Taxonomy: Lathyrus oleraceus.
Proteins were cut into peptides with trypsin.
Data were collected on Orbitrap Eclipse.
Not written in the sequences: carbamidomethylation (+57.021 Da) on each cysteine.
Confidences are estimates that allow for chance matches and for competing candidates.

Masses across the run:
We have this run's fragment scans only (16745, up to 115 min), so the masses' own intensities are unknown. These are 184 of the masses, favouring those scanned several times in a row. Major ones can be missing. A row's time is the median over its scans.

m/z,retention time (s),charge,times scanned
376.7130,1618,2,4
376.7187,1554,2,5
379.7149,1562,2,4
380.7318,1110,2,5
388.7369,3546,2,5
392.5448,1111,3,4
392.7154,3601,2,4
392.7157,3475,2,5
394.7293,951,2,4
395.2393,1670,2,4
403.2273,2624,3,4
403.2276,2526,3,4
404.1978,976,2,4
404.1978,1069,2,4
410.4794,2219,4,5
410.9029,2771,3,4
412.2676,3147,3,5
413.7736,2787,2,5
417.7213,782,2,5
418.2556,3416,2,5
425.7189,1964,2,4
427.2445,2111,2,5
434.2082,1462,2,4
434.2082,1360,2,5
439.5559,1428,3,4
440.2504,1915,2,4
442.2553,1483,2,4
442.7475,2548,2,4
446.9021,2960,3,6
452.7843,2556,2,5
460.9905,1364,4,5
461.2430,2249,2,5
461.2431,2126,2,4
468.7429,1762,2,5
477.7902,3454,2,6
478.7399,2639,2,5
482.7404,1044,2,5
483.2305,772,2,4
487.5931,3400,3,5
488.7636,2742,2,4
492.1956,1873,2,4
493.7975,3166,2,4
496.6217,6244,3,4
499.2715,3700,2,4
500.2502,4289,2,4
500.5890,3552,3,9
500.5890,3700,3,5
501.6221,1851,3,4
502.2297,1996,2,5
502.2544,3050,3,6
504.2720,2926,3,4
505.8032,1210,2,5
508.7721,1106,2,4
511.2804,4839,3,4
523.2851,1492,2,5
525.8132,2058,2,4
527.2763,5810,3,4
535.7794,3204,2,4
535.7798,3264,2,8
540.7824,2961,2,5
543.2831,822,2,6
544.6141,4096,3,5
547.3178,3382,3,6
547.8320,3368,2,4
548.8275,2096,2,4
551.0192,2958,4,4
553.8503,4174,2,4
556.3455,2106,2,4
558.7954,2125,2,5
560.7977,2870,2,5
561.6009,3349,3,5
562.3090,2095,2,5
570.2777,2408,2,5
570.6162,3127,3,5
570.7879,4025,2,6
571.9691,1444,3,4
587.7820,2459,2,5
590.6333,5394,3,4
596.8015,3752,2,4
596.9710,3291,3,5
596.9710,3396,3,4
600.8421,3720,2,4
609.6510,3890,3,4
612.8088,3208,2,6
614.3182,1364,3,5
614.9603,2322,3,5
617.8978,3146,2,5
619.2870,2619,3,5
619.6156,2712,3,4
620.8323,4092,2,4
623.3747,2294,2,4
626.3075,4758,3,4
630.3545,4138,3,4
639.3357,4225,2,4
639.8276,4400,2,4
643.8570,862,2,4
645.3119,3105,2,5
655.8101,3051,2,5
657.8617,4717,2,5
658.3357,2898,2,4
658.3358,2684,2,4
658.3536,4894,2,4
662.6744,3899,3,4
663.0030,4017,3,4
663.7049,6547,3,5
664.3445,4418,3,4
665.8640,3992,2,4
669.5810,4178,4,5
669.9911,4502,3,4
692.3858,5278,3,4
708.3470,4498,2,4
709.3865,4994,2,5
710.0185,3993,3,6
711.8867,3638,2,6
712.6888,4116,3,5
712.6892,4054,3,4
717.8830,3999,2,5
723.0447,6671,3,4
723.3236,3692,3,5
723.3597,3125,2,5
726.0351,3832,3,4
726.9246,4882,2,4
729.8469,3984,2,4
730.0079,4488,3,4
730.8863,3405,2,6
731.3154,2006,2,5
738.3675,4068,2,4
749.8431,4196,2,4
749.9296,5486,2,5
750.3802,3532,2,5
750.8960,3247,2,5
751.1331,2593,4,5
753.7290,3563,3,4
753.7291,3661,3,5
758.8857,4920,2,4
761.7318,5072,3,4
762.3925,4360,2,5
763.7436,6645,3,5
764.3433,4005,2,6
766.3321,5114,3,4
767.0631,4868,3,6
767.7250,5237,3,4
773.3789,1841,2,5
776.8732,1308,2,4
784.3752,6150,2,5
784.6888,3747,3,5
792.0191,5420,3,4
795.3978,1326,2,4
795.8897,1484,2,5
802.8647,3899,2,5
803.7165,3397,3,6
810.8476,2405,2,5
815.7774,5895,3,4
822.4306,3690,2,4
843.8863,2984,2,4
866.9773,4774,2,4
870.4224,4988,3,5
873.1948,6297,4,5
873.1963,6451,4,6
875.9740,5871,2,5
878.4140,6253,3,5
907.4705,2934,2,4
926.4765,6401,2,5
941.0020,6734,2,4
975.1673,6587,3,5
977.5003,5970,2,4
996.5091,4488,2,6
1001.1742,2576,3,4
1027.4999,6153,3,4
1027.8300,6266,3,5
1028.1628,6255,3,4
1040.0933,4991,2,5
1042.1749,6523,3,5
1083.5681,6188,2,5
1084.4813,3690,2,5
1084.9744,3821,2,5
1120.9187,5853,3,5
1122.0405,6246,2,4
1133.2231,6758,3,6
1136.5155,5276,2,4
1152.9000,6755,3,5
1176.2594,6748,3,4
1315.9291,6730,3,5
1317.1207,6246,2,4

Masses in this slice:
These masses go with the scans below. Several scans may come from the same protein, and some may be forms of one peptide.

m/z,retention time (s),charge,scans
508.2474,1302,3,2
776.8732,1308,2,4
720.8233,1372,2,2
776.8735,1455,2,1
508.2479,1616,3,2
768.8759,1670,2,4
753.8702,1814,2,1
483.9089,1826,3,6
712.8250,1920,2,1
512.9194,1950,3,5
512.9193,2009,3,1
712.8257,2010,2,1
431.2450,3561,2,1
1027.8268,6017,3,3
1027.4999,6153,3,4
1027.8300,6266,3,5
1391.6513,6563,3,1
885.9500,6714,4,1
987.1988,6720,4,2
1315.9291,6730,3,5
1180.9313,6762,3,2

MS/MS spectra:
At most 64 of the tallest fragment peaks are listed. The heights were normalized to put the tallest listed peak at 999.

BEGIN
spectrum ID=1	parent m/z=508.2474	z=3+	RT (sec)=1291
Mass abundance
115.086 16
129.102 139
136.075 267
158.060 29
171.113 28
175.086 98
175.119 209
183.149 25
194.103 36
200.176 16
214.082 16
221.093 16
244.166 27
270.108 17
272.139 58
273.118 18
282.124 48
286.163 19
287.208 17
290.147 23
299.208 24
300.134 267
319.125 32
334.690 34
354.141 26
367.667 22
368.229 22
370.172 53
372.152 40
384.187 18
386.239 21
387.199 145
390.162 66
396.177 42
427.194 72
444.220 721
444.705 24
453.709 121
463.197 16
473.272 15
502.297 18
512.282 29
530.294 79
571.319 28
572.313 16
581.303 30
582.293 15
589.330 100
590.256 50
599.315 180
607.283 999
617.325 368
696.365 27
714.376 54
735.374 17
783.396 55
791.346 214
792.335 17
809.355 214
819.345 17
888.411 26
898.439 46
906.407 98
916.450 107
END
Best candidate: KVASSGSPW[Oxidation]YGPDR
Assignment confidence: probable, 90%
Explained peaks:
607.283: y5
444.220: y4
617.325: b7
300.134: PW[Oxidation] internal
136.075: imm. Y
791.346: y6-18
809.355: y6
175.119: y1
599.315: b7-18
387.199: y3
453.709: y7(2+)
916.450: b9
589.330: a7
906.407: y7
530.294: b6
427.194: y4-17
272.139: y2-18
714.376: b8
370.172: y3-17
590.256: y5-17
898.439: b9-18
396.177: y6-18(2+)
194.103: y3(2+)
319.125: SSGS internal
512.282: b6-18
171.113: VA internal
696.365: b8-18
444.705: y7-18(2+)
299.208: b3
290.147: y2
368.229: b4-18
386.239: b4
502.297: a6
273.118: y2-17
792.335: y6-17
270.108: GPD internal
463.197: PW[Oxidation]Y internal
221.093: YG internal
200.176: a2
473.272: b5

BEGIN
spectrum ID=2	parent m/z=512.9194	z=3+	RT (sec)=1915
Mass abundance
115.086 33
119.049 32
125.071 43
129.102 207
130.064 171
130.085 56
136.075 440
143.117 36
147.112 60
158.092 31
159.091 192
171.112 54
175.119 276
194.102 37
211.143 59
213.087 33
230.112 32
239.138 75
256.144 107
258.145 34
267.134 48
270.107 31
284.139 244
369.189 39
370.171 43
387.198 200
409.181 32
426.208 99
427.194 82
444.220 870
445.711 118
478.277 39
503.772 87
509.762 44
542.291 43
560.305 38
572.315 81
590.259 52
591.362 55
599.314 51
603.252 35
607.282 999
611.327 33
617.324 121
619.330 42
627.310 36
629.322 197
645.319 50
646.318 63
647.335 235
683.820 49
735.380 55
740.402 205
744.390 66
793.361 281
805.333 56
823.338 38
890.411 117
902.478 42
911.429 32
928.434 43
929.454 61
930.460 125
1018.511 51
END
Best candidate: KVASSSSPWYGPDR
Assignment confidence: confident, 99%
Explained peaks:
607.282: y5
444.220: y4
136.075: imm. Y
793.361: y6
175.119: y1
284.139: PW internal
647.335: b7
387.198: y3
629.322: b7-18
159.091: imm. W
930.460: b9
445.711: y7(2+)
890.411: y7
256.144: PW-28 internal
426.208: y4-18
427.194: y4-17
744.390: b8
211.143: b2-17
171.112: VA internal
590.259: y5-17
370.171: y3-17
542.291: b6-18
902.478: a9
369.189: y3-18
560.305: b6
194.102: y3(2+)
143.117: VA-28 internal
258.145: VAS internal
213.087: PD internal
158.092: y1-17
270.107: GPD internal

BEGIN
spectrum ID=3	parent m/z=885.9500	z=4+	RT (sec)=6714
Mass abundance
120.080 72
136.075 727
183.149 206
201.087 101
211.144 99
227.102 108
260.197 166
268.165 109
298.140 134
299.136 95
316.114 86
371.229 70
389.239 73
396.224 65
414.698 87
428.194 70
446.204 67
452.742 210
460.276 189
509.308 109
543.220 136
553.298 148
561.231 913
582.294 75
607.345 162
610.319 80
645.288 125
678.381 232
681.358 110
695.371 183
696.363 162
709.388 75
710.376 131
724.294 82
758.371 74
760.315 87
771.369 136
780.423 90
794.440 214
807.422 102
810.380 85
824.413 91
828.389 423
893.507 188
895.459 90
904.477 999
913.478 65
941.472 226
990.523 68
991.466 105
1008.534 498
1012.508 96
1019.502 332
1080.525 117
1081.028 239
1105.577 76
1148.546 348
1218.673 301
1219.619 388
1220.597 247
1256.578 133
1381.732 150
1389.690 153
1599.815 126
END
Best candidate: IAGGPLGEVVDPLYPGGSFDPLGLAEDPEAFAELK
Assignment confidence: confident, 99%
Explained peaks:
904.477: y8
561.231: PGGSFD internal
136.075: imm. Y
1008.534: b11
1148.546: y10
1019.502: y9
1218.673: b13
1081.028: y21(2+) iso1
678.381: y6
794.440: b9
452.742: y8(2+)
183.149: PL-28 internal
460.276: y4
893.507: b10
695.371: b8
260.197: y2
607.345: y5
1389.690: y13
1381.732: b14
298.140: PEA internal
1599.815: y15
645.288: PEAFAE internal
1080.525: y21(2+)
268.165: GPL internal
509.308: b6
227.102: PE internal
807.422: y7
201.087: AE internal
211.144: PL internal
299.136: PGGS internal
316.114: AED internal
389.239: y3
120.080: imm. F
371.229: y3-18
990.523: b11-18
446.204: PGGSF internal
396.224: b5

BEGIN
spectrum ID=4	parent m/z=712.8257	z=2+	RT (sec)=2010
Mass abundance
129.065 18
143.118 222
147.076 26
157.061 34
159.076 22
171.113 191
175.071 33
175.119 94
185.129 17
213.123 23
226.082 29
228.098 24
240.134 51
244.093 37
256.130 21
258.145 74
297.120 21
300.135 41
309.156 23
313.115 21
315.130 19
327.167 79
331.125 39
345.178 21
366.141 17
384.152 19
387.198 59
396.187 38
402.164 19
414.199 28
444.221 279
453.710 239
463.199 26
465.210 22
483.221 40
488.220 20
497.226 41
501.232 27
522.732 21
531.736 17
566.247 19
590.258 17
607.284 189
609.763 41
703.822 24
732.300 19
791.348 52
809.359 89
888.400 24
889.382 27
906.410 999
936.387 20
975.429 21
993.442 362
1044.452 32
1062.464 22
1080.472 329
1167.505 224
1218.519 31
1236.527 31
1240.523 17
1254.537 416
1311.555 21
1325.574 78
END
Compared with scan 2, this peptide measures about 112.10 Da lighter. Shared peaks include that scan's y1, y3, y4 and y5.
Best candidate: VASSSSPW[Oxidation]YGPDR
Assignment confidence: probable, 90%
Explained peaks:
906.410: y7
1254.537: y11
993.442: y8
1080.472: y9
444.221: y4
453.710: y7(2+)
1167.505: y10
143.118: a2
171.113: b2
607.284: y5
175.119: y1
809.359: y6
327.167: b4-18
1325.574: y12
258.145: b3
387.198: y3
791.348: y6-18
240.134: b3-18
497.226: y8(2+)
300.135: PW[Oxidation] internal
157.061: SS-18 internal
175.071: SS internal
1236.527: y11-18
414.199: b5-18
501.232: b6-18
889.382: y7-17
463.199: PW[Oxidation]Y internal
147.076: SS-28 internal
888.400: y7-18
703.822: p-18(2+)
159.076: AS internal
1062.464: y9-18
345.178: b4
975.429: y8-18
488.220: y8-18(2+)
732.300: PW[Oxidation]YGPD internal
590.258: y5-17
531.736: y9-18(2+)

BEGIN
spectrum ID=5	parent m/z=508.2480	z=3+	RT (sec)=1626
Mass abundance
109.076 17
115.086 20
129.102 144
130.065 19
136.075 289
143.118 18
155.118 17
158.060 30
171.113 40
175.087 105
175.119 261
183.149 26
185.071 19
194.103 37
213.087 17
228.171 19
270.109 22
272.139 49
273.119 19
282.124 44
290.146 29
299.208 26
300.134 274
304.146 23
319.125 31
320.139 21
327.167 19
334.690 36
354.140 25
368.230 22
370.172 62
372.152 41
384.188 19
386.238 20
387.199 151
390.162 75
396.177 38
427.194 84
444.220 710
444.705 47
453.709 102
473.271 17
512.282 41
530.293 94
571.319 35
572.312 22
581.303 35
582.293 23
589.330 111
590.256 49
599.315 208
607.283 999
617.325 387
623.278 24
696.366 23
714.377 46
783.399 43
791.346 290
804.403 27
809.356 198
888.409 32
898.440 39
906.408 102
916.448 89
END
The same precursor as scan 1, but 6 min later. Shared peaks include that scan's y2, y3, y3(2+), y4, y5, y6, y7 and y7(2+).
Best candidate: KVASSGSPW[Oxidation]YGPDR
Assignment confidence: probable, 90%
Explained peaks:
607.283: y5
444.220: y4
617.325: b7
791.346: y6-18
136.075: imm. Y
300.134: PW[Oxidation] internal
175.119: y1
599.315: b7-18
809.356: y6
387.199: y3
589.330: a7
906.408: y7
453.709: y7(2+)
530.293: b6
916.448: b9
427.194: y4-17
370.172: y3-17
590.256: y5-17
272.139: PW[Oxidation]-28 internal
444.705: y7-18(2+)
714.377: b8
512.282: b6-18
171.113: VA internal
898.440: b9-18
396.177: y6-18(2+)
194.103: y3(2+)
319.125: SSGS internal
290.146: y2
299.208: b3
304.146: y5(2+)
696.366: b8-18
368.230: b4-18
270.109: GPD internal
386.238: b4
228.171: b2
273.119: y2-17
143.118: VA-28 internal
213.087: PD internal
473.271: b5

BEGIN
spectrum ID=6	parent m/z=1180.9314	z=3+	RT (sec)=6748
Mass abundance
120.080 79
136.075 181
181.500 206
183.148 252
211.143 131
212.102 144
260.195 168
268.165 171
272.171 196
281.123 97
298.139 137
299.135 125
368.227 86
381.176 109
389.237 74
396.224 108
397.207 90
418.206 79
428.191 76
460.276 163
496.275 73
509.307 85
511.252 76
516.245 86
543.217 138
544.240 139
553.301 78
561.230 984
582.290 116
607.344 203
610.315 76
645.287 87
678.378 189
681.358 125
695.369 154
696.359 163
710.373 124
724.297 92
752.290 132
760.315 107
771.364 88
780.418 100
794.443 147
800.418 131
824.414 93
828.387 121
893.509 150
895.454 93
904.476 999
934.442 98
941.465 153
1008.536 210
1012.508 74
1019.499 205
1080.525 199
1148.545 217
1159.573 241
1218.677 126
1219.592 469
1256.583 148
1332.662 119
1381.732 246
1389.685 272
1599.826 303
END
The same neutral mass as scan 3, at another charge. Recurring here: that scan's y5, y6, y8, y9, y10, y13, y15 and y21(2+).
Best candidate: IAGGPLGEVVDPLYPGGSFDPLGLAEDPEAFAELK
Assignment confidence: confident, 99%
Explained peaks:
904.476: y8
561.230: PGGSFD internal
1219.592: y11
1599.826: y15
1389.685: y13
183.148: PL-28 internal
1381.732: b14
1148.545: y10
1008.536: b11
1019.499: y9
607.344: y5
1080.525: y21(2+)
678.378: y6
136.075: imm. Y
268.165: GPL internal
260.195: y2
460.276: y4
695.369: b8
893.509: b10
794.443: b9
212.102: GGP internal
298.139: PEA internal
800.418: y15(2+)
211.143: PL internal
1218.677: b13
299.135: PGGS internal
1332.662: y12
396.224: b5
397.207: PLGE internal
645.287: PEAFAE internal
368.227: a5
516.245: PEAFA internal
509.307: b6
120.080: imm. F
389.237: y3
496.275: PLGEV internal

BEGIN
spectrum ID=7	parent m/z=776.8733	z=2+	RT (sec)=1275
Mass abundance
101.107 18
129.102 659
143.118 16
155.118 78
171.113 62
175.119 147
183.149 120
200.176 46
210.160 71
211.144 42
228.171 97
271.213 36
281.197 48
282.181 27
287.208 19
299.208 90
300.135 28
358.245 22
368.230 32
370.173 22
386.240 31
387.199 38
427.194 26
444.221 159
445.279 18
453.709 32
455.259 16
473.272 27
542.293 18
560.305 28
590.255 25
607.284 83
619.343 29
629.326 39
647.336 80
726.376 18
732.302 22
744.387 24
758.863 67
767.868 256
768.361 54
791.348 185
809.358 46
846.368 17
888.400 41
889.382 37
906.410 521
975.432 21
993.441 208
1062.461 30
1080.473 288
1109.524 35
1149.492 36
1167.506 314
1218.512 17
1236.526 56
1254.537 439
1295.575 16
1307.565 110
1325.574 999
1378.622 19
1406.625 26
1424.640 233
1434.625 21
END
Compared with scan 2, this peptide measures about 16.00 Da heavier. Recurring here: that scan's b6, b7, b8, y1, y3, y4 and y5. Moved by the same mass, divided by the ion's charge: scan 2's y6 to 809.358, y7 to 906.410, y7(2+) to 453.709.
Best candidate: KVASSSSPW[Oxidation]YGPDR
Assignment confidence: probable, 90%
Explained peaks:
1325.574: y12
906.410: y7
1254.537: y11
1167.506: y10
1080.473: y9
767.868: p-18(2+)
1424.640: y13
993.441: y8
791.348: y6-18
444.221: y4
175.119: y1
1307.565: y12-18
228.171: b2
299.208: b3
607.284: y5
647.336: b7
210.160: b2-18
171.113: VA internal
1236.526: y11-18
768.361: p-17(2+)
281.197: b3-18
200.176: a2
809.358: y6
211.144: b2-17
888.400: y7-18
629.326: b7-18
387.199: y3
889.382: y7-17
271.213: a3
1149.492: y10-18
1109.524: b10
453.709: y7(2+)
368.230: b4-18
386.240: b4
1062.461: y9-18
619.343: a7
560.305: b6
300.135: PW[Oxidation] internal
282.181: b3-17
473.272: b5
1406.625: y13-18
427.194: y4-17
590.255: y5-17
744.387: b8
358.245: a4
370.173: y3-17
732.302: PW[Oxidation]YGPD internal
975.432: y8-18
1378.622: b13
101.107: a1
445.279: a5
726.376: b8-18
542.293: b6-18
455.259: b5-18
143.118: VA-28 internal

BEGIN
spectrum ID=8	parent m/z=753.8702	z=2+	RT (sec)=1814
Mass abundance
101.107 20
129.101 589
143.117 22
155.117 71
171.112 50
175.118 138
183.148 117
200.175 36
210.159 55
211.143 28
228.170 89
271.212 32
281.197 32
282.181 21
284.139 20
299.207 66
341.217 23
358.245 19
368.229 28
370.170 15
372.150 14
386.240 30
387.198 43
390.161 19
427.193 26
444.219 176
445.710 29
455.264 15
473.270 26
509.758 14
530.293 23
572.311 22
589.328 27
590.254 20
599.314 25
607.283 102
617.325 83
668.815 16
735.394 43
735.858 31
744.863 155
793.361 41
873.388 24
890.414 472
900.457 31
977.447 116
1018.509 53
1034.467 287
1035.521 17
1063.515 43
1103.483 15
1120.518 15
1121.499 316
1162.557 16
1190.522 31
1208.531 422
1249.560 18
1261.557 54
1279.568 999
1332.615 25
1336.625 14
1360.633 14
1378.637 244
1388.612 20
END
Compared with scan 1, this peptide measures about 15.99 Da lighter. Recurring here: scan 1's b4, b5, b6, b7, y1, y3, y4 and y5. Shifted by that mass, divided by the ion's charge: scan 1's b9 to 900.457, y6 to 793.361, y7 to 890.414, y7(2+) to 445.710.
Best candidate: KVASSGSPWYGPDR
Assignment confidence: confident, 99%
Explained peaks:
1279.568: y12
890.414: y7
1208.531: y11
1121.499: y10
1034.467: y9
1378.637: y13
444.219: y4
744.863: p-18(2+)
175.118: y1
977.447: y8
607.283: y5
228.170: b2
617.325: b7
299.207: b3
210.159: b2-18
1261.557: y12-18
171.112: VA internal
387.198: y3
1063.515: b10
793.361: y6
200.175: a2
271.212: a3
281.197: b3-18
1190.522: y11-18
900.457: b9
386.240: b4
445.710: y7(2+)
368.229: b4-18
211.143: b2-17
589.328: a7
473.270: b5
427.193: y4-17
1332.615: b13
599.314: b7-18
873.388: y7-17
530.293: b6
143.117: VA-28 internal
282.181: b3-17
590.254: y5-17
284.139: PW internal
101.107: a1
358.245: a4
1035.521: a10
455.264: b5-18
1103.483: y10-18
370.170: y3-17
1360.633: y13-18

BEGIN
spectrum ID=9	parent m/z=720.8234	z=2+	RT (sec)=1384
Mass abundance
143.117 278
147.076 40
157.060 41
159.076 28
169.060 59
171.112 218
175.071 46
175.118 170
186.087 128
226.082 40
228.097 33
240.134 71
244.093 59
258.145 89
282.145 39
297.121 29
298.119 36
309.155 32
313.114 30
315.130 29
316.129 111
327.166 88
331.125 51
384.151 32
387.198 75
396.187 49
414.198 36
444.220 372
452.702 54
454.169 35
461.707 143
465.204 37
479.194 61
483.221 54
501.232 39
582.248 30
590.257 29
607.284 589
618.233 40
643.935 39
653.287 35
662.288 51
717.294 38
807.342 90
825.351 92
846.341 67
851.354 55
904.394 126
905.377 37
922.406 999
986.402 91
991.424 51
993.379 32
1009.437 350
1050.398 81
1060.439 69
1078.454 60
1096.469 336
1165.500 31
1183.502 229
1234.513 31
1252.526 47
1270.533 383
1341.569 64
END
Relative to scan 4, the neutral mass is about 16.00 Da heavier. Shared peaks include that scan's b2, b3, y1, y3, y4 and y5. Shifted by that mass, divided by the ion's charge: that scan's y6 to 825.351, y7 to 922.406, y7(2+) to 461.707, y8 to 1009.437, y9 to 1096.469.
Best candidate: VASSSSPW[Dioxidation]YGPDR
Assignment confidence: probable, 90%
Explained peaks:
922.406: y7
607.284: y5
1270.533: y11
444.220: y4
1009.437: y8
1096.469: y9
143.117: a2
1183.502: y10
171.112: b2
175.118: y1
461.707: y7(2+)
904.394: y7-18
316.129: PW[Dioxidation] internal
825.351: y6
807.342: y6-18
258.145: b3
327.166: b4-18
387.198: y3
240.134: b3-18
1341.569: y12
479.194: PW[Dioxidation]Y internal
1078.454: y9-18
452.702: y7-18(2+)
662.288: y12-18(2+)
991.424: y8-18
1252.526: y11-18
175.071: SS internal
157.060: SS-18 internal
147.076: SS-28 internal
501.232: b6-18
905.377: y7-17
414.198: b5-18
1165.500: y10-18
590.257: y5-17
159.076: AS internal

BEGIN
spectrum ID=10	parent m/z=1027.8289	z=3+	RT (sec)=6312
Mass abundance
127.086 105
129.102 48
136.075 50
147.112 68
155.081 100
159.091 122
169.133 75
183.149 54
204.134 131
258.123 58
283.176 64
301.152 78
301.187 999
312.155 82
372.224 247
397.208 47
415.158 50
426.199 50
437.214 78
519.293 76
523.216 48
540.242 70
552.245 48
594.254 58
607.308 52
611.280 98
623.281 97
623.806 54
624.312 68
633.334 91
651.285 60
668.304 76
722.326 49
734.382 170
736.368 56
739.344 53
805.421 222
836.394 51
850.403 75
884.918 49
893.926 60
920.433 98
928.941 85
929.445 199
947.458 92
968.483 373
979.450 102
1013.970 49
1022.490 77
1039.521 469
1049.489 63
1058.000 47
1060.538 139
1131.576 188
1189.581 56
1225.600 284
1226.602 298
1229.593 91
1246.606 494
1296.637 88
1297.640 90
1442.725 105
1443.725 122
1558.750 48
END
Best candidate: GPIENLADHLADPVNN[Deamidated]NAWAYATNFAPGK
Assignment confidence: possible, 45%
Other candidates: GPIENLADHLADPVN[Deamidated]NNAWAYATNFAPGK (unlikely, 35%); GPIENLADHLADPVNNN[Deamidated]AWAYATNFAPGK (unlikely, 10%)
The fragments leave the site open.
Explained peaks for the first candidate:
301.187: y3
1246.606: b12
1039.521: y10
968.483: y9
1226.602: y11 iso1
1225.600: y11
372.224: y4
805.421: y8
929.445: b9-18
1131.576: b11
734.382: y7
1060.538: b10
204.134: y2
1443.725: b14 iso1
159.091: imm. W
127.086: a2
1442.725: b14
155.081: b2
611.280: PVNN[Deamidated]NA internal
920.433: b18-17(2+)
947.458: b9
633.334: y6
1297.640: y12 iso1
1296.637: y12
928.941: b18(2+)
312.155: DPV internal
437.214: LADH internal
1022.490: y10-17
519.293: y5
540.242: PVNN[Deamidated]N internal
147.112: y1
624.312: b12(2+) iso1
283.176: y3-18
258.123: AW internal
623.806: b12(2+)
607.308: b6-17
836.394: b16(2+)
415.158: NN[Deamidated]NA internal
136.075: imm. Y
426.199: DPVN internal
884.918: b17-17(2+)
129.102: y1-18
397.208: b4

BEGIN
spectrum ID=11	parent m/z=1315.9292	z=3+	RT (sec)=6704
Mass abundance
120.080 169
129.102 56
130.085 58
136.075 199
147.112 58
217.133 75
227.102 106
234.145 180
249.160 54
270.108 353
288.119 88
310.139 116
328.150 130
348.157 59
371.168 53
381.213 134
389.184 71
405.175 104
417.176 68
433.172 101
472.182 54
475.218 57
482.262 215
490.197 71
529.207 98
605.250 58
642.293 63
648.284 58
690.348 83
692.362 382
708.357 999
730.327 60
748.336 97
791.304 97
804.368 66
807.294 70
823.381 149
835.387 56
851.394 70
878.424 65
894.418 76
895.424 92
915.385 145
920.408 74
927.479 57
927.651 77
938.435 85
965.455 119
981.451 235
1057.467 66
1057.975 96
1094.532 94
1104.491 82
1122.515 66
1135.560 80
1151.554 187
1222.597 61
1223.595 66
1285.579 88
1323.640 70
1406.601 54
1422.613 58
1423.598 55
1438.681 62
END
Best candidate: YLGPFSGESPSYLTGEFPGDYGWDTAGLSADPETFSK
Assignment confidence: confident, 99%
Explained peaks:
708.357: y6
270.108: PGD internal
981.451: y9
482.262: y4
136.075: imm. Y
1151.554: y11
234.145: y2
120.080: imm. F
823.381: y7
381.213: y3
328.150: PET internal
310.139: PET-18 internal
227.102: PE internal
433.172: PGDY internal
1057.975: y20(2+) iso1
1094.532: y10
288.119: TGE internal
1285.579: b12
938.435: b9
690.348: y6-18
1104.491: b11-18
894.418: y8
920.408: b9-18
389.184: GPFS internal
851.394: b8
1323.640: y13
417.176: FPGD internal
1223.595: y12 iso1
1057.467: y20(2+)
1122.515: b11
804.368: y15-17(2+)
1438.681: y14
1222.597: y12
348.157: PSY internal
147.112: y1
130.085: y1-17
475.218: PETF internal
129.102: y1-18
249.160: a2

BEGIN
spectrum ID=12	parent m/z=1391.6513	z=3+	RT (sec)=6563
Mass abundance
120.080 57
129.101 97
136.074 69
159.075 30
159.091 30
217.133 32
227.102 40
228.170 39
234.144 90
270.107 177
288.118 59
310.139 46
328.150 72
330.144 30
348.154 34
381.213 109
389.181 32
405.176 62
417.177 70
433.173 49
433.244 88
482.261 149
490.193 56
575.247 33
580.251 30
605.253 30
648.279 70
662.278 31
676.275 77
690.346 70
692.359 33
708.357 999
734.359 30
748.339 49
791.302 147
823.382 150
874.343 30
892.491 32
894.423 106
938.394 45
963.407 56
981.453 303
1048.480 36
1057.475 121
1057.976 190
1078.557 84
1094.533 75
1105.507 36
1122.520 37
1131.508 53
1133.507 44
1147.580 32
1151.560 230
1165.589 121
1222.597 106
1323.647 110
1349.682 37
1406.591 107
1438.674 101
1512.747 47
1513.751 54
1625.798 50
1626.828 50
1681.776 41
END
Relative to scan 11, this peptide measures about 227.17 Da heavier. The peaks in common include that scan's y8, y9, y10, y11, y12, y13, y14 and y20(2+). Shifted by that mass: scan 11's b8 to 1078.557 (b10 here), b9 to 1165.589 (b11 here), b11 to 1349.682 (b13 here), b12 to 1512.747 (b14 here).
Best candidate: VKYLGPFSGESPSYLTGEFPGDYGWDTAGLSADPETFSK
Assignment confidence: confident, 99%
Explained peaks:
708.357: y6
981.453: y9
1151.560: y11
1057.976: y20(2+) iso1
270.107: PGD internal
823.382: y7
482.261: y4
1057.475: y20(2+)
1165.589: b11
1323.647: y13
381.213: y3
894.423: y8
1222.597: y12
1438.674: y14
129.101: y1-18
234.144: y2
1078.557: b10
676.275: PGDYGW internal
1094.533: y10
328.150: PET internal
417.177: FPGD internal
690.346: y6-18
136.074: imm. Y
288.118: TGE internal
120.080: imm. F
490.193: PGDYG internal
1513.751: b14 iso1
1625.798: b15
433.173: PGDY internal
1512.747: b14
310.139: PET-18 internal
1681.776: y16
227.102: PE internal
228.170: b2
1349.682: b13
1048.480: y20-18(2+)
348.154: PSY internal
389.181: GPFS internal
892.491: b8
1147.580: b11-18
605.253: PFSGES internal
159.091: imm. W
330.144: PSY-18 internal
159.075: TG internal

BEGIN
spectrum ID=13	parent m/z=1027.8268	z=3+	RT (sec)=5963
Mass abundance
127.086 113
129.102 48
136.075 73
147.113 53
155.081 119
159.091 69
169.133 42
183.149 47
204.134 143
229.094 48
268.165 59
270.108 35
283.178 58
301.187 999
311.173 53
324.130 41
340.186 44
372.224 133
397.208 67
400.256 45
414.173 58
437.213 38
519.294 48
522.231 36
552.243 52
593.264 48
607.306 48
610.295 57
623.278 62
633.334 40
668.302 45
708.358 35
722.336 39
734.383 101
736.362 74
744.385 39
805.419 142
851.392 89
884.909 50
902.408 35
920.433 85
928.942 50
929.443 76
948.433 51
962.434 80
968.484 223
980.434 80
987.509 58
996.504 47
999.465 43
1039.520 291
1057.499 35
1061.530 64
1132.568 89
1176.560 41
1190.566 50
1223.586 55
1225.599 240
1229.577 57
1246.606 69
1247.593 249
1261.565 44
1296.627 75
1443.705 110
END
Best candidate: GPIEN[Deamidated]LADHLADPVNNNAWAYATNFAPGK
Assignment confidence: likely, 80%
Other candidates: anything else (unlikely, 20%)
Explained peaks:
301.187: y3
1039.520: y10
1247.593: b12
1225.599: y11
968.484: y9
204.134: y2
805.419: y8
372.224: y4
155.081: b2
127.086: a2
1443.705: b14
734.383: y7
1132.568: b11
920.433: b18-17(2+)
929.443: b18(2+) iso1
1296.627: y12
136.075: imm. Y
159.091: imm. W
397.208: b4
1061.530: b10
268.165: b3
414.173: NNNA internal
283.178: y3-18
610.295: PVNNNA internal
1229.577: b12-18
311.173: PVN internal
147.113: y1
948.433: b9
884.909: b17-17(2+)
928.942: b18(2+)
229.094: NN internal
519.294: y5
129.102: y1-18
607.306: b6-18
340.186: PIE internal
324.130: ADH internal
633.334: y6
437.213: LADH internal
1057.499: b20(2+)

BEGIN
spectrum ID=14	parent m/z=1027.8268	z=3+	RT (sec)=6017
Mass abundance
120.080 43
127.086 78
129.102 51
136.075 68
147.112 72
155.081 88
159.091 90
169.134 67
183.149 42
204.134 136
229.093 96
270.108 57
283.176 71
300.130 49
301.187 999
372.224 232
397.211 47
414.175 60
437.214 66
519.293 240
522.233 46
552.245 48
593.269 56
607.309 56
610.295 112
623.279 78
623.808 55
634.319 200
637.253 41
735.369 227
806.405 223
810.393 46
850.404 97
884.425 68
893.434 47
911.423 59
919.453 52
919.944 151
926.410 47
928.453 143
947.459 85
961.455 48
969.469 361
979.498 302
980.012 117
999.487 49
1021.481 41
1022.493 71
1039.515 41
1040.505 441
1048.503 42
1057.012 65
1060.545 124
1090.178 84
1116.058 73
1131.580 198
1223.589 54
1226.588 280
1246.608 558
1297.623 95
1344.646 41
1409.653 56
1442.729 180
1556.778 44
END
Best candidate: GPIENLADHLADPVNNNAWAYATN[Deamidated]FAPGK
Assignment confidence: confident, 99%
Explained peaks:
301.187: y3
1246.608: b12
1040.505: y10
969.469: y9
1226.588: y11
519.293: y5
372.224: y4
735.369: y7
806.405: y8
634.319: y6
1131.580: b11
1442.729: b14
919.944: b18-17(2+)
928.453: b18(2+)
204.134: y2
1060.545: b10
610.295: PVNNNA internal
229.093: NN internal
1297.623: y12
159.091: imm. W
155.081: b2
947.459: b9
127.086: a2
147.112: y1
1022.493: y10-18
283.176: y3-18
136.075: imm. Y
884.425: b17-17(2+)
437.214: LADH internal
1057.012: b20(2+)
414.175: NNNA internal
607.309: b6-17
623.808: b12(2+)
919.453: b18-18(2+)
129.102: y1-18
300.130: NNA internal
397.211: b4
810.393: b8
1556.778: b15
120.080: imm. F
1048.503: b20-17(2+)

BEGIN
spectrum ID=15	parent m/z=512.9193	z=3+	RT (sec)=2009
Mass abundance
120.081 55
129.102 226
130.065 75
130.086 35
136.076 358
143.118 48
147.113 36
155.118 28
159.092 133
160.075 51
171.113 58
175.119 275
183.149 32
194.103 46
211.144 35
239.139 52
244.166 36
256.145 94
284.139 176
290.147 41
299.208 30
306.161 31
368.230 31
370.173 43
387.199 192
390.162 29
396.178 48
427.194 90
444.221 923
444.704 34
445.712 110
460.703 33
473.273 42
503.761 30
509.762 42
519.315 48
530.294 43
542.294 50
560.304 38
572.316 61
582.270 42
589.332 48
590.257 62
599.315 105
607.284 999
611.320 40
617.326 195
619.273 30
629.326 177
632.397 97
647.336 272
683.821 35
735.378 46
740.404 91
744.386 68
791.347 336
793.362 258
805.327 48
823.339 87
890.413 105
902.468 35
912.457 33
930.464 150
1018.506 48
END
Same precursor as scan 2, but 2 min later. The peaks in common include that scan's y1, y3, y3(2+), y4, y5, y6, y7 and y7(2+).
Best candidate: KVASSSSPWYGPDR
Assignment confidence: confident, 99%
Explained peaks:
607.284: y5
444.221: y4
136.076: imm. Y
175.119: y1
647.336: b7
793.362: y6
387.199: y3
629.326: b7-18
284.139: PW internal
930.464: b9
159.092: imm. W
445.712: y7(2+)
890.413: y7
256.145: PW-28 internal
427.194: y4-17
744.386: b8
590.257: y5-17
171.113: VA internal
542.294: b6-18
143.118: VA-28 internal
194.103: y3(2+)
370.173: y3-17
473.273: b5
290.147: y2
560.304: b6
902.468: a9
211.144: b2-17
912.457: b9-18
368.230: b4-18
299.208: b3

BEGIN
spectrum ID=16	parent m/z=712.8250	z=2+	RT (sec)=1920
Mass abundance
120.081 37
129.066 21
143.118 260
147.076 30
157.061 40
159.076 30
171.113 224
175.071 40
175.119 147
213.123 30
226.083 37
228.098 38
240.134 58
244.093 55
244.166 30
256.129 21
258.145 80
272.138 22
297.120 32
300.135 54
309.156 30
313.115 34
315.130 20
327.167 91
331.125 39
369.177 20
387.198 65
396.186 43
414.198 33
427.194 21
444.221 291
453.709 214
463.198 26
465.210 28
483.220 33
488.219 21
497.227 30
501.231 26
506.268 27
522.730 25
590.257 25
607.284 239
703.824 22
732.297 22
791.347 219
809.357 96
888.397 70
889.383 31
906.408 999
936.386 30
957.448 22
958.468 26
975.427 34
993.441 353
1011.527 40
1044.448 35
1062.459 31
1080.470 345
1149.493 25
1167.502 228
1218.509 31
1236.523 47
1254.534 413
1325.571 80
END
The same precursor as scan 4. Recurring here: that scan's y7, y7(2+), y8, y8(2+), y9, y10, y11 and y12.
Best candidate: VASSSSPW[Oxidation]YGPDR
Assignment confidence: likely, 75%
Other candidates: anything else (unlikely, 25%)
Explained peaks:
906.408: y7
1254.534: y11
993.441: y8
1080.470: y9
444.221: y4
143.118: a2
607.284: y5
1167.502: y10
171.113: b2
791.347: y6-18
453.709: y7(2+)
175.119: y1
809.357: y6
327.167: b4-18
258.145: b3
1325.571: y12
888.397: y7-18
387.198: y3
240.134: b3-18
300.135: PW[Oxidation] internal
1236.523: y11-18
157.061: SS-18 internal
175.071: SS internal
975.427: y8-18
414.198: b5-18
889.383: y7-17
1062.459: y9-18
159.076: AS internal
497.227: y8(2+)
147.076: SS-28 internal
501.231: b6-18
463.198: PW[Oxidation]Y internal
590.257: y5-17
1149.493: y10-18
272.138: y2-18
703.824: p-18(2+)
732.297: PW[Oxidation]YGPD internal
488.219: y8-18(2+)
427.194: y4-17

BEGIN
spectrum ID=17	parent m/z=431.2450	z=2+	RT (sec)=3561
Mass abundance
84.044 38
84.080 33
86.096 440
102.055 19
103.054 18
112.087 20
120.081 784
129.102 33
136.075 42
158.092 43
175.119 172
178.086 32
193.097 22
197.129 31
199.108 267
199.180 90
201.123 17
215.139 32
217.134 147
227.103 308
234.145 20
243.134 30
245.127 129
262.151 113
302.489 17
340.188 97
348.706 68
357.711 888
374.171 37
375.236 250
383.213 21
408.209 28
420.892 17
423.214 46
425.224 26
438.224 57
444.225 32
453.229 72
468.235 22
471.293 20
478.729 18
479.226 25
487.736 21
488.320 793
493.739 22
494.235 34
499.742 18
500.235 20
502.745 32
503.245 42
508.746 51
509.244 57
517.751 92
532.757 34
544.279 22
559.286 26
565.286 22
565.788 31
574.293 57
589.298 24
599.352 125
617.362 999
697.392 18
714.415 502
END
Best candidate: FPELLSR
Assignment confidence: confident, 99%
Explained peaks:
617.362: y5
357.711: y6(2+)
488.320: y4
120.081: imm. F
714.415: y6
86.096: imm. L/I
227.103: PE internal
199.108: PE-28 internal
375.236: y3
175.119: y1
217.134: a2
245.127: b2
599.352: y5-18
262.151: y2
340.188: PEL internal
348.706: y6-18(2+)
158.092: y1-17
84.044: imm. E-18
374.171: b3
215.139: EL-28 internal
243.134: EL internal
112.087: imm. R-17
471.293: y4-17
102.055: imm. E
697.392: y6-17
201.123: LS internal

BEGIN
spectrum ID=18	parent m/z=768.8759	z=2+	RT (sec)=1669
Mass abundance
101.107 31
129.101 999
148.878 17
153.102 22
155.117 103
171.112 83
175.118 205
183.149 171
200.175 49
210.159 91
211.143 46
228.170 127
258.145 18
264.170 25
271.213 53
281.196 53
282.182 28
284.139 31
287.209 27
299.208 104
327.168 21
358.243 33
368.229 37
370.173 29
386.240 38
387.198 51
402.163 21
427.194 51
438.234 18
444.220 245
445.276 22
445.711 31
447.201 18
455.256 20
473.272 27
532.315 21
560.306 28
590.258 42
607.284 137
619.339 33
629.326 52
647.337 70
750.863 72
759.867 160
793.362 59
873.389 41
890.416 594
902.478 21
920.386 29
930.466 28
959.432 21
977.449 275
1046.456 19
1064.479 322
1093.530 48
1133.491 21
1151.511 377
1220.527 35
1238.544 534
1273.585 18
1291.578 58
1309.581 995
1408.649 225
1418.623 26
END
The same neutral mass as scan 2, in a different charge state, but 4 min earlier. Shared peaks include that scan's b9, y1, y3, y4, y5, y6, y7 and y7(2+).
Best candidate: KVASSSSPWYGPDR
Assignment confidence: confident, 99%
Explained peaks:
1309.581: y12
890.416: y7
1238.544: y11
1151.511: y10
1064.479: y9
977.449: y8
444.220: y4
1408.649: y13
175.118: y1
759.867: p-18(2+)
607.284: y5
228.170: b2
299.208: b3
210.159: b2-18
171.112: VA internal
647.337: b7
793.362: y6
1291.578: y12-18
281.196: b3-18
271.213: a3
629.326: b7-18
387.198: y3
427.194: y4-17
200.175: a2
1093.530: b10
211.143: b2-17
590.258: y5-17
873.389: y7-17
386.240: b4
368.229: b4-18
1220.527: y11-18
619.339: a7
358.243: a4
284.139: PW internal
101.107: a1
445.711: y7(2+)
370.173: y3-17
560.306: b6
930.466: b9
282.182: b3-17
473.272: b5
445.276: a5
902.478: a9
959.432: y8-18
1133.491: y10-18
455.256: b5-18
447.201: PWY internal
258.145: VAS internal

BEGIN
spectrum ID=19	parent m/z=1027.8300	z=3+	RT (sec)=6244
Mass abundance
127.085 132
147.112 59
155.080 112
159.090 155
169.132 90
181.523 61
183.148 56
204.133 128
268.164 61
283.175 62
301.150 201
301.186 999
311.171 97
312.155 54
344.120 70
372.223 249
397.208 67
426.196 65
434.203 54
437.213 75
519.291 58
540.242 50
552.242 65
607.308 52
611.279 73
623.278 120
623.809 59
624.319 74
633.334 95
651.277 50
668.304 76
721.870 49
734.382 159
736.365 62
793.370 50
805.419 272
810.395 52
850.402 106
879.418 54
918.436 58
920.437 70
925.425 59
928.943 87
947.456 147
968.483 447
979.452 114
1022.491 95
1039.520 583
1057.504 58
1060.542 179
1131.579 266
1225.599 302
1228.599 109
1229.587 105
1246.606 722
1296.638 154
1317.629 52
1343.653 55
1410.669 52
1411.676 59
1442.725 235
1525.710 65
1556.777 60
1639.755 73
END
Best candidate: GPIENLADHLADPVNNN[Deamidated]AWAYATNFAPGK
Assignment confidence: possible, 50%
Other candidates: GPIENLADHLADPVNN[Deamidated]NAWAYATNFAPGK (possible, 45%)
The fragments leave the site open.
Explained peaks for the first candidate:
301.186: y3
1246.606: b12
1039.520: y10
968.483: y9
1225.599: y11
805.419: y8
1131.579: b11
372.223: y4
1442.725: b14
1060.542: b10
734.382: y7
159.090: imm. W
1296.638: y12
947.456: b9
127.085: a2
204.133: y2
155.080: b2
1228.599: b12-18
1229.587: y23(2+)
311.171: PVN internal
633.334: y6
1022.491: y10-17
928.943: b18(2+)
437.213: LADH internal
1639.755: y15
611.279: PVNNN[Deamidated]A internal
344.120: NNN[Deamidated] internal
920.437: b18-17(2+)
397.208: b4
1525.710: y14
426.196: DPVN internal
283.175: y3-18
268.164: b3
1556.777: b15
147.112: y1
623.809: b12(2+)
1411.676: y13
519.291: y5
1057.504: b20(2+)
918.436: y17(2+)
1343.653: b13
312.155: DPV internal
434.203: ATNF internal
607.308: b6-17
810.395: b8
793.370: b8-17
540.242: PVNNN[Deamidated] internal
721.870: b14(2+)

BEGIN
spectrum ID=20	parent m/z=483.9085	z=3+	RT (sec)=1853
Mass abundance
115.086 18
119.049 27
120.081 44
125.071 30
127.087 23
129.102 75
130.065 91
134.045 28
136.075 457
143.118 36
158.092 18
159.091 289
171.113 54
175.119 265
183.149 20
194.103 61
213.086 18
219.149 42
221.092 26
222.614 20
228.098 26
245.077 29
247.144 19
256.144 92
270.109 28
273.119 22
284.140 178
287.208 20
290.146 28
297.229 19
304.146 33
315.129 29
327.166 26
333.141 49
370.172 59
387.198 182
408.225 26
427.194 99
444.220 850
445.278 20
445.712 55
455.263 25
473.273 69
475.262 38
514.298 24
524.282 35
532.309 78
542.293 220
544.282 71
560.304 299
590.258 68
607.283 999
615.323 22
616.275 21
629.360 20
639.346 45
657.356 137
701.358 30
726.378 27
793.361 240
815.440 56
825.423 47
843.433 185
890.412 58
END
Best candidate: KVSSASPWYGPDR
Assignment confidence: confident, 99%
Explained peaks:
607.283: y5
444.220: y4
136.075: imm. Y
560.304: b6
159.091: imm. W
175.119: y1
793.361: y6
542.293: b6-18
843.433: b8
387.198: y3
284.140: PW internal
657.356: b7
427.194: y4-17
256.144: PW-28 internal
532.309: a6
473.273: b5
590.258: y5-17
194.103: y3(2+)
370.172: y3-17
890.412: y7
815.440: a8
445.712: y7(2+)
333.141: SSAS internal
825.423: b8-18
639.346: b7-18
304.146: y5(2+)
290.146: y2
270.109: GPD internal
221.092: YG internal
455.263: b5-18
273.119: y2-17
222.614: y4(2+)
629.360: a7
287.208: a3
445.278: a5
213.086: PD internal
158.092: y1-17

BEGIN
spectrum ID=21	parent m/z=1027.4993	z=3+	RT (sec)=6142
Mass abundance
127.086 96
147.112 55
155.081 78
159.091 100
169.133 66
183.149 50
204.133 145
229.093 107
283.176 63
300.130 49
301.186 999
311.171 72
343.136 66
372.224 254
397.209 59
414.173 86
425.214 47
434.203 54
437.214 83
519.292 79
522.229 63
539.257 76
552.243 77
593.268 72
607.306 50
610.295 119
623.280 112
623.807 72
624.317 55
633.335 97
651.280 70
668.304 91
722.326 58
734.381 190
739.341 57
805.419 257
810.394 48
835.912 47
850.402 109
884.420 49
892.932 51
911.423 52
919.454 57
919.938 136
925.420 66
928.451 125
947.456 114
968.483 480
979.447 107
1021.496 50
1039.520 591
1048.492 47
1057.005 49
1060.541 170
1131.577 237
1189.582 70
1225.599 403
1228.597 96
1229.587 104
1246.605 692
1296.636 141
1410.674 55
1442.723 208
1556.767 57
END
Relative to scan 14, this peptide measures about 0.98 Da lighter. Shared peaks include scan 14's b15, b18(2+), b20(2+), y1, y2, y3, y4 and y5. Moved by the same mass: that scan's y6 to 633.335, y7 to 734.381, y8 to 805.419, y9 to 968.483, y10 to 1039.520.
Best candidate: GPIENLADHLADPVNNNAWAYATNFAPGK
Assignment confidence: confident, 99%
Explained peaks:
301.186: y3
1246.605: b12
1039.520: y10
968.483: y9
1225.599: y11
805.419: y8
372.224: y4
1131.577: b11
1442.723: b14
734.381: y7
1060.541: b10
204.133: y2
1296.636: y12
919.938: b18-17(2+)
928.451: b18(2+)
610.295: PVNNNA internal
947.456: b9
229.093: NN internal
1229.587: b12-17
159.091: imm. W
633.335: y6
127.086: a2
1228.597: b12-18
414.173: NNNA internal
437.214: LADH internal
519.292: y5
155.081: b2
539.257: PVNNN internal
311.171: PVN internal
623.807: b12(2+)
343.136: NNN internal
283.176: y3-18
397.209: b4
1556.767: b15
1410.674: y13
147.112: y1
434.203: ATNF internal
892.932: b17(2+)
1021.496: b19(2+)
607.306: b6-17
1057.005: b20(2+)
300.130: NNA internal
884.420: b17-17(2+)
810.394: b8
835.912: b16(2+)
425.214: PVNN internal
1048.492: b20-17(2+)

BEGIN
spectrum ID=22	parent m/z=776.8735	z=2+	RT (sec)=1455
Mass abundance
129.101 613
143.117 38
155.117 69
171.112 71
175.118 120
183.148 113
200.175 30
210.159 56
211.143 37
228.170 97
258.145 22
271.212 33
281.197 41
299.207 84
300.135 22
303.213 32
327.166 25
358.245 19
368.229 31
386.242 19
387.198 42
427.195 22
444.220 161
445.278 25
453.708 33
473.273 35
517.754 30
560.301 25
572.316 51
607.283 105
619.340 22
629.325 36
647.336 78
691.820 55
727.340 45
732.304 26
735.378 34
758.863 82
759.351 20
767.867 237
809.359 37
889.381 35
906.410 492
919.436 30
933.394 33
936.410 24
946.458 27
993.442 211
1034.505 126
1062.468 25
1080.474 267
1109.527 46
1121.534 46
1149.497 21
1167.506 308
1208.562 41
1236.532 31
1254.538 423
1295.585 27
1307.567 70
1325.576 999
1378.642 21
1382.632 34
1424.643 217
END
Same precursor as scan 7, but 3 min later. The peaks in common include scan 7's y7, y7(2+), y8, y9, y10, y11, y12 and y13.
Best candidate: KVASSSSPW[Oxidation]YGPDR
Assignment confidence: likely, 75%
Other candidates: anything else (unlikely, 25%)
Explained peaks:
1325.576: y12
906.410: y7
1254.538: y11
1167.506: y10
1080.474: y9
767.867: p-18(2+)
1424.643: y13
993.442: y8
444.220: y4
175.118: y1
607.283: y5
228.170: b2
299.207: b3
647.336: b7
171.112: VA internal
1307.567: y12-18
210.159: b2-18
1109.527: b10
387.198: y3
281.197: b3-18
143.117: VA-28 internal
809.359: y6
211.143: b2-17
629.325: b7-18
473.273: b5
889.381: y7-17
453.708: y7(2+)
271.212: a3
368.229: b4-18
1236.532: y11-18
200.175: a2
946.458: b9
732.304: PW[Oxidation]YGPD internal
445.278: a5
1062.468: y9-18
560.301: b6
619.340: a7
258.145: VAS internal
427.195: y4-17
300.135: PW[Oxidation] internal
1149.497: y10-18
358.245: a4
386.242: b4

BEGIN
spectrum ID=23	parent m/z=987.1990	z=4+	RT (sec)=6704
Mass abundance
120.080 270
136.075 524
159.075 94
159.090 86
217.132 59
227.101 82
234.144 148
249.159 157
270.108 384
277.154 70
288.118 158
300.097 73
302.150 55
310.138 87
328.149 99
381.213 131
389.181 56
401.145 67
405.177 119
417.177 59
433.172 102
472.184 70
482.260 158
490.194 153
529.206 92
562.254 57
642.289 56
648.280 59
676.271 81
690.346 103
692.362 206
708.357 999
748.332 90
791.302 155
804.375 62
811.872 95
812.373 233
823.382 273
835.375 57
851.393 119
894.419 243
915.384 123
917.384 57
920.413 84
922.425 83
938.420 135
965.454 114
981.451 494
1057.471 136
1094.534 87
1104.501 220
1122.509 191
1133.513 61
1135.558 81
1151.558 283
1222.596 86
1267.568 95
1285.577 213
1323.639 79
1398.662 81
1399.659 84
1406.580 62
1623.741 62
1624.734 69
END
The same neutral mass as scan 11, at another charge and at about the same time. Shared peaks include that scan's y7, y8, y9, y10, y11, y12, y13 and y20(2+).
Best candidate: YLGPFSGESPSYLTGEFPGDYGWDTAGLSADPETFSK
Assignment confidence: confident, 99%
Explained peaks:
708.357: y6
136.075: imm. Y
981.451: y9
270.108: PGD internal
1151.558: y11
823.382: y7
120.080: imm. F
894.419: y8
1104.501: b11-18
1285.577: b12
1122.509: b11
288.118: TGE internal
482.260: y4
249.159: a2
490.194: PGDYG internal
234.144: y2
1057.471: y20(2+)
938.420: b9
381.213: y3
851.393: b8
690.346: y6-18
433.172: PGDY internal
328.149: PET internal
1267.568: b12-18
159.075: TG internal
310.138: PET-18 internal
1094.534: y10
159.090: imm. W
1222.596: y12
920.413: b9-18
1399.659: b13 iso1
227.101: PE internal
1398.662: b13
676.271: PGDYGW internal
1323.639: y13
277.154: b2
1624.734: y15
417.177: FPGD internal
562.254: PETFS internal
389.181: GPFS internal
302.150: GPF internal

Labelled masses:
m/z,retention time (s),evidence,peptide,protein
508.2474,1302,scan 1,KVASSGSPW[Oxidation]YGPDR,AB80 (or a close relative)
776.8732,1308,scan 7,KVASSSSPW[Oxidation]YGPDR,a variant or close relative of AB80
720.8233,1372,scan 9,VASSSSPW[Dioxidation]YGPDR,a variant or close relative of AB80
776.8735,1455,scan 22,KVASSSSPW[Oxidation]YGPDR (uncertain),"a variant or close relative of AB80, if the peptide is right"
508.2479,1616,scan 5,KVASSGSPW[Oxidation]YGPDR,AB80 (or a close relative)
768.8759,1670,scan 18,KVASSSSPWYGPDR,a variant or close relative of AB80
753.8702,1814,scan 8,KVASSGSPWYGPDR,AB80 (or a close relative)
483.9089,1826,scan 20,KVSSASPWYGPDR,a variant or close relative of AB80
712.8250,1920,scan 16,VASSSSPW[Oxidation]YGPDR (uncertain),"a variant or close relative of AB80, if the peptide is right"
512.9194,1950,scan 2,KVASSSSPWYGPDR,a variant or close relative of AB80
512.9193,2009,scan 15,KVASSSSPWYGPDR,a variant or close relative of AB80
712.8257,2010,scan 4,VASSSSPW[Oxidation]YGPDR,a variant or close relative of AB80
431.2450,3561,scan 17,FPELLSR,AB80 (or a close relative)
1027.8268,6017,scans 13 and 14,GPIENLADHLADPVNNNAWAYATN[Deamidated]FAPGK,a variant or close relative of AB80
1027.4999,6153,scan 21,GPIENLADHLADPVNNNAWAYATNFAPGK,a variant or close relative of AB80
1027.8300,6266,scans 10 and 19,GPIENLADHLADPVNNN[Deamidated]AWAYATNFAPGK (site uncertain),a variant or close relative of AB80
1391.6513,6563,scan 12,VKYLGPFSGESPSYLTGEFPGDYGWDTAGLSADPETFSK,AB80 (or a close relative)
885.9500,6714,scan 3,IAGGPLGEVVDPLYPGGSFDPLGLAEDPEAFAELK,a variant or close relative of AB80
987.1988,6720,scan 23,YLGPFSGESPSYLTGEFPGDYGWDTAGLSADPETFSK,AB80 (or a close relative)
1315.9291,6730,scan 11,YLGPFSGESPSYLTGEFPGDYGWDTAGLSADPETFSK,AB80 (or a close relative)
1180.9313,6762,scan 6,IAGGPLGEVVDPLYPGGSFDPLGLAEDPEAFAELK,a variant or close relative of AB80

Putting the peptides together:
- Scans 1, 2, 3, 4, 5, 6, 7, 8, 9, 10, 11, 12, 14, 15, 17, 18, 19, 20, 21 and 23: 9 peptides of Chlorophyll a-b binding protein AB80, chloroplastic (AB80, P07371) or of its close relatives. Scans 13, 16 and 22 may belong here too.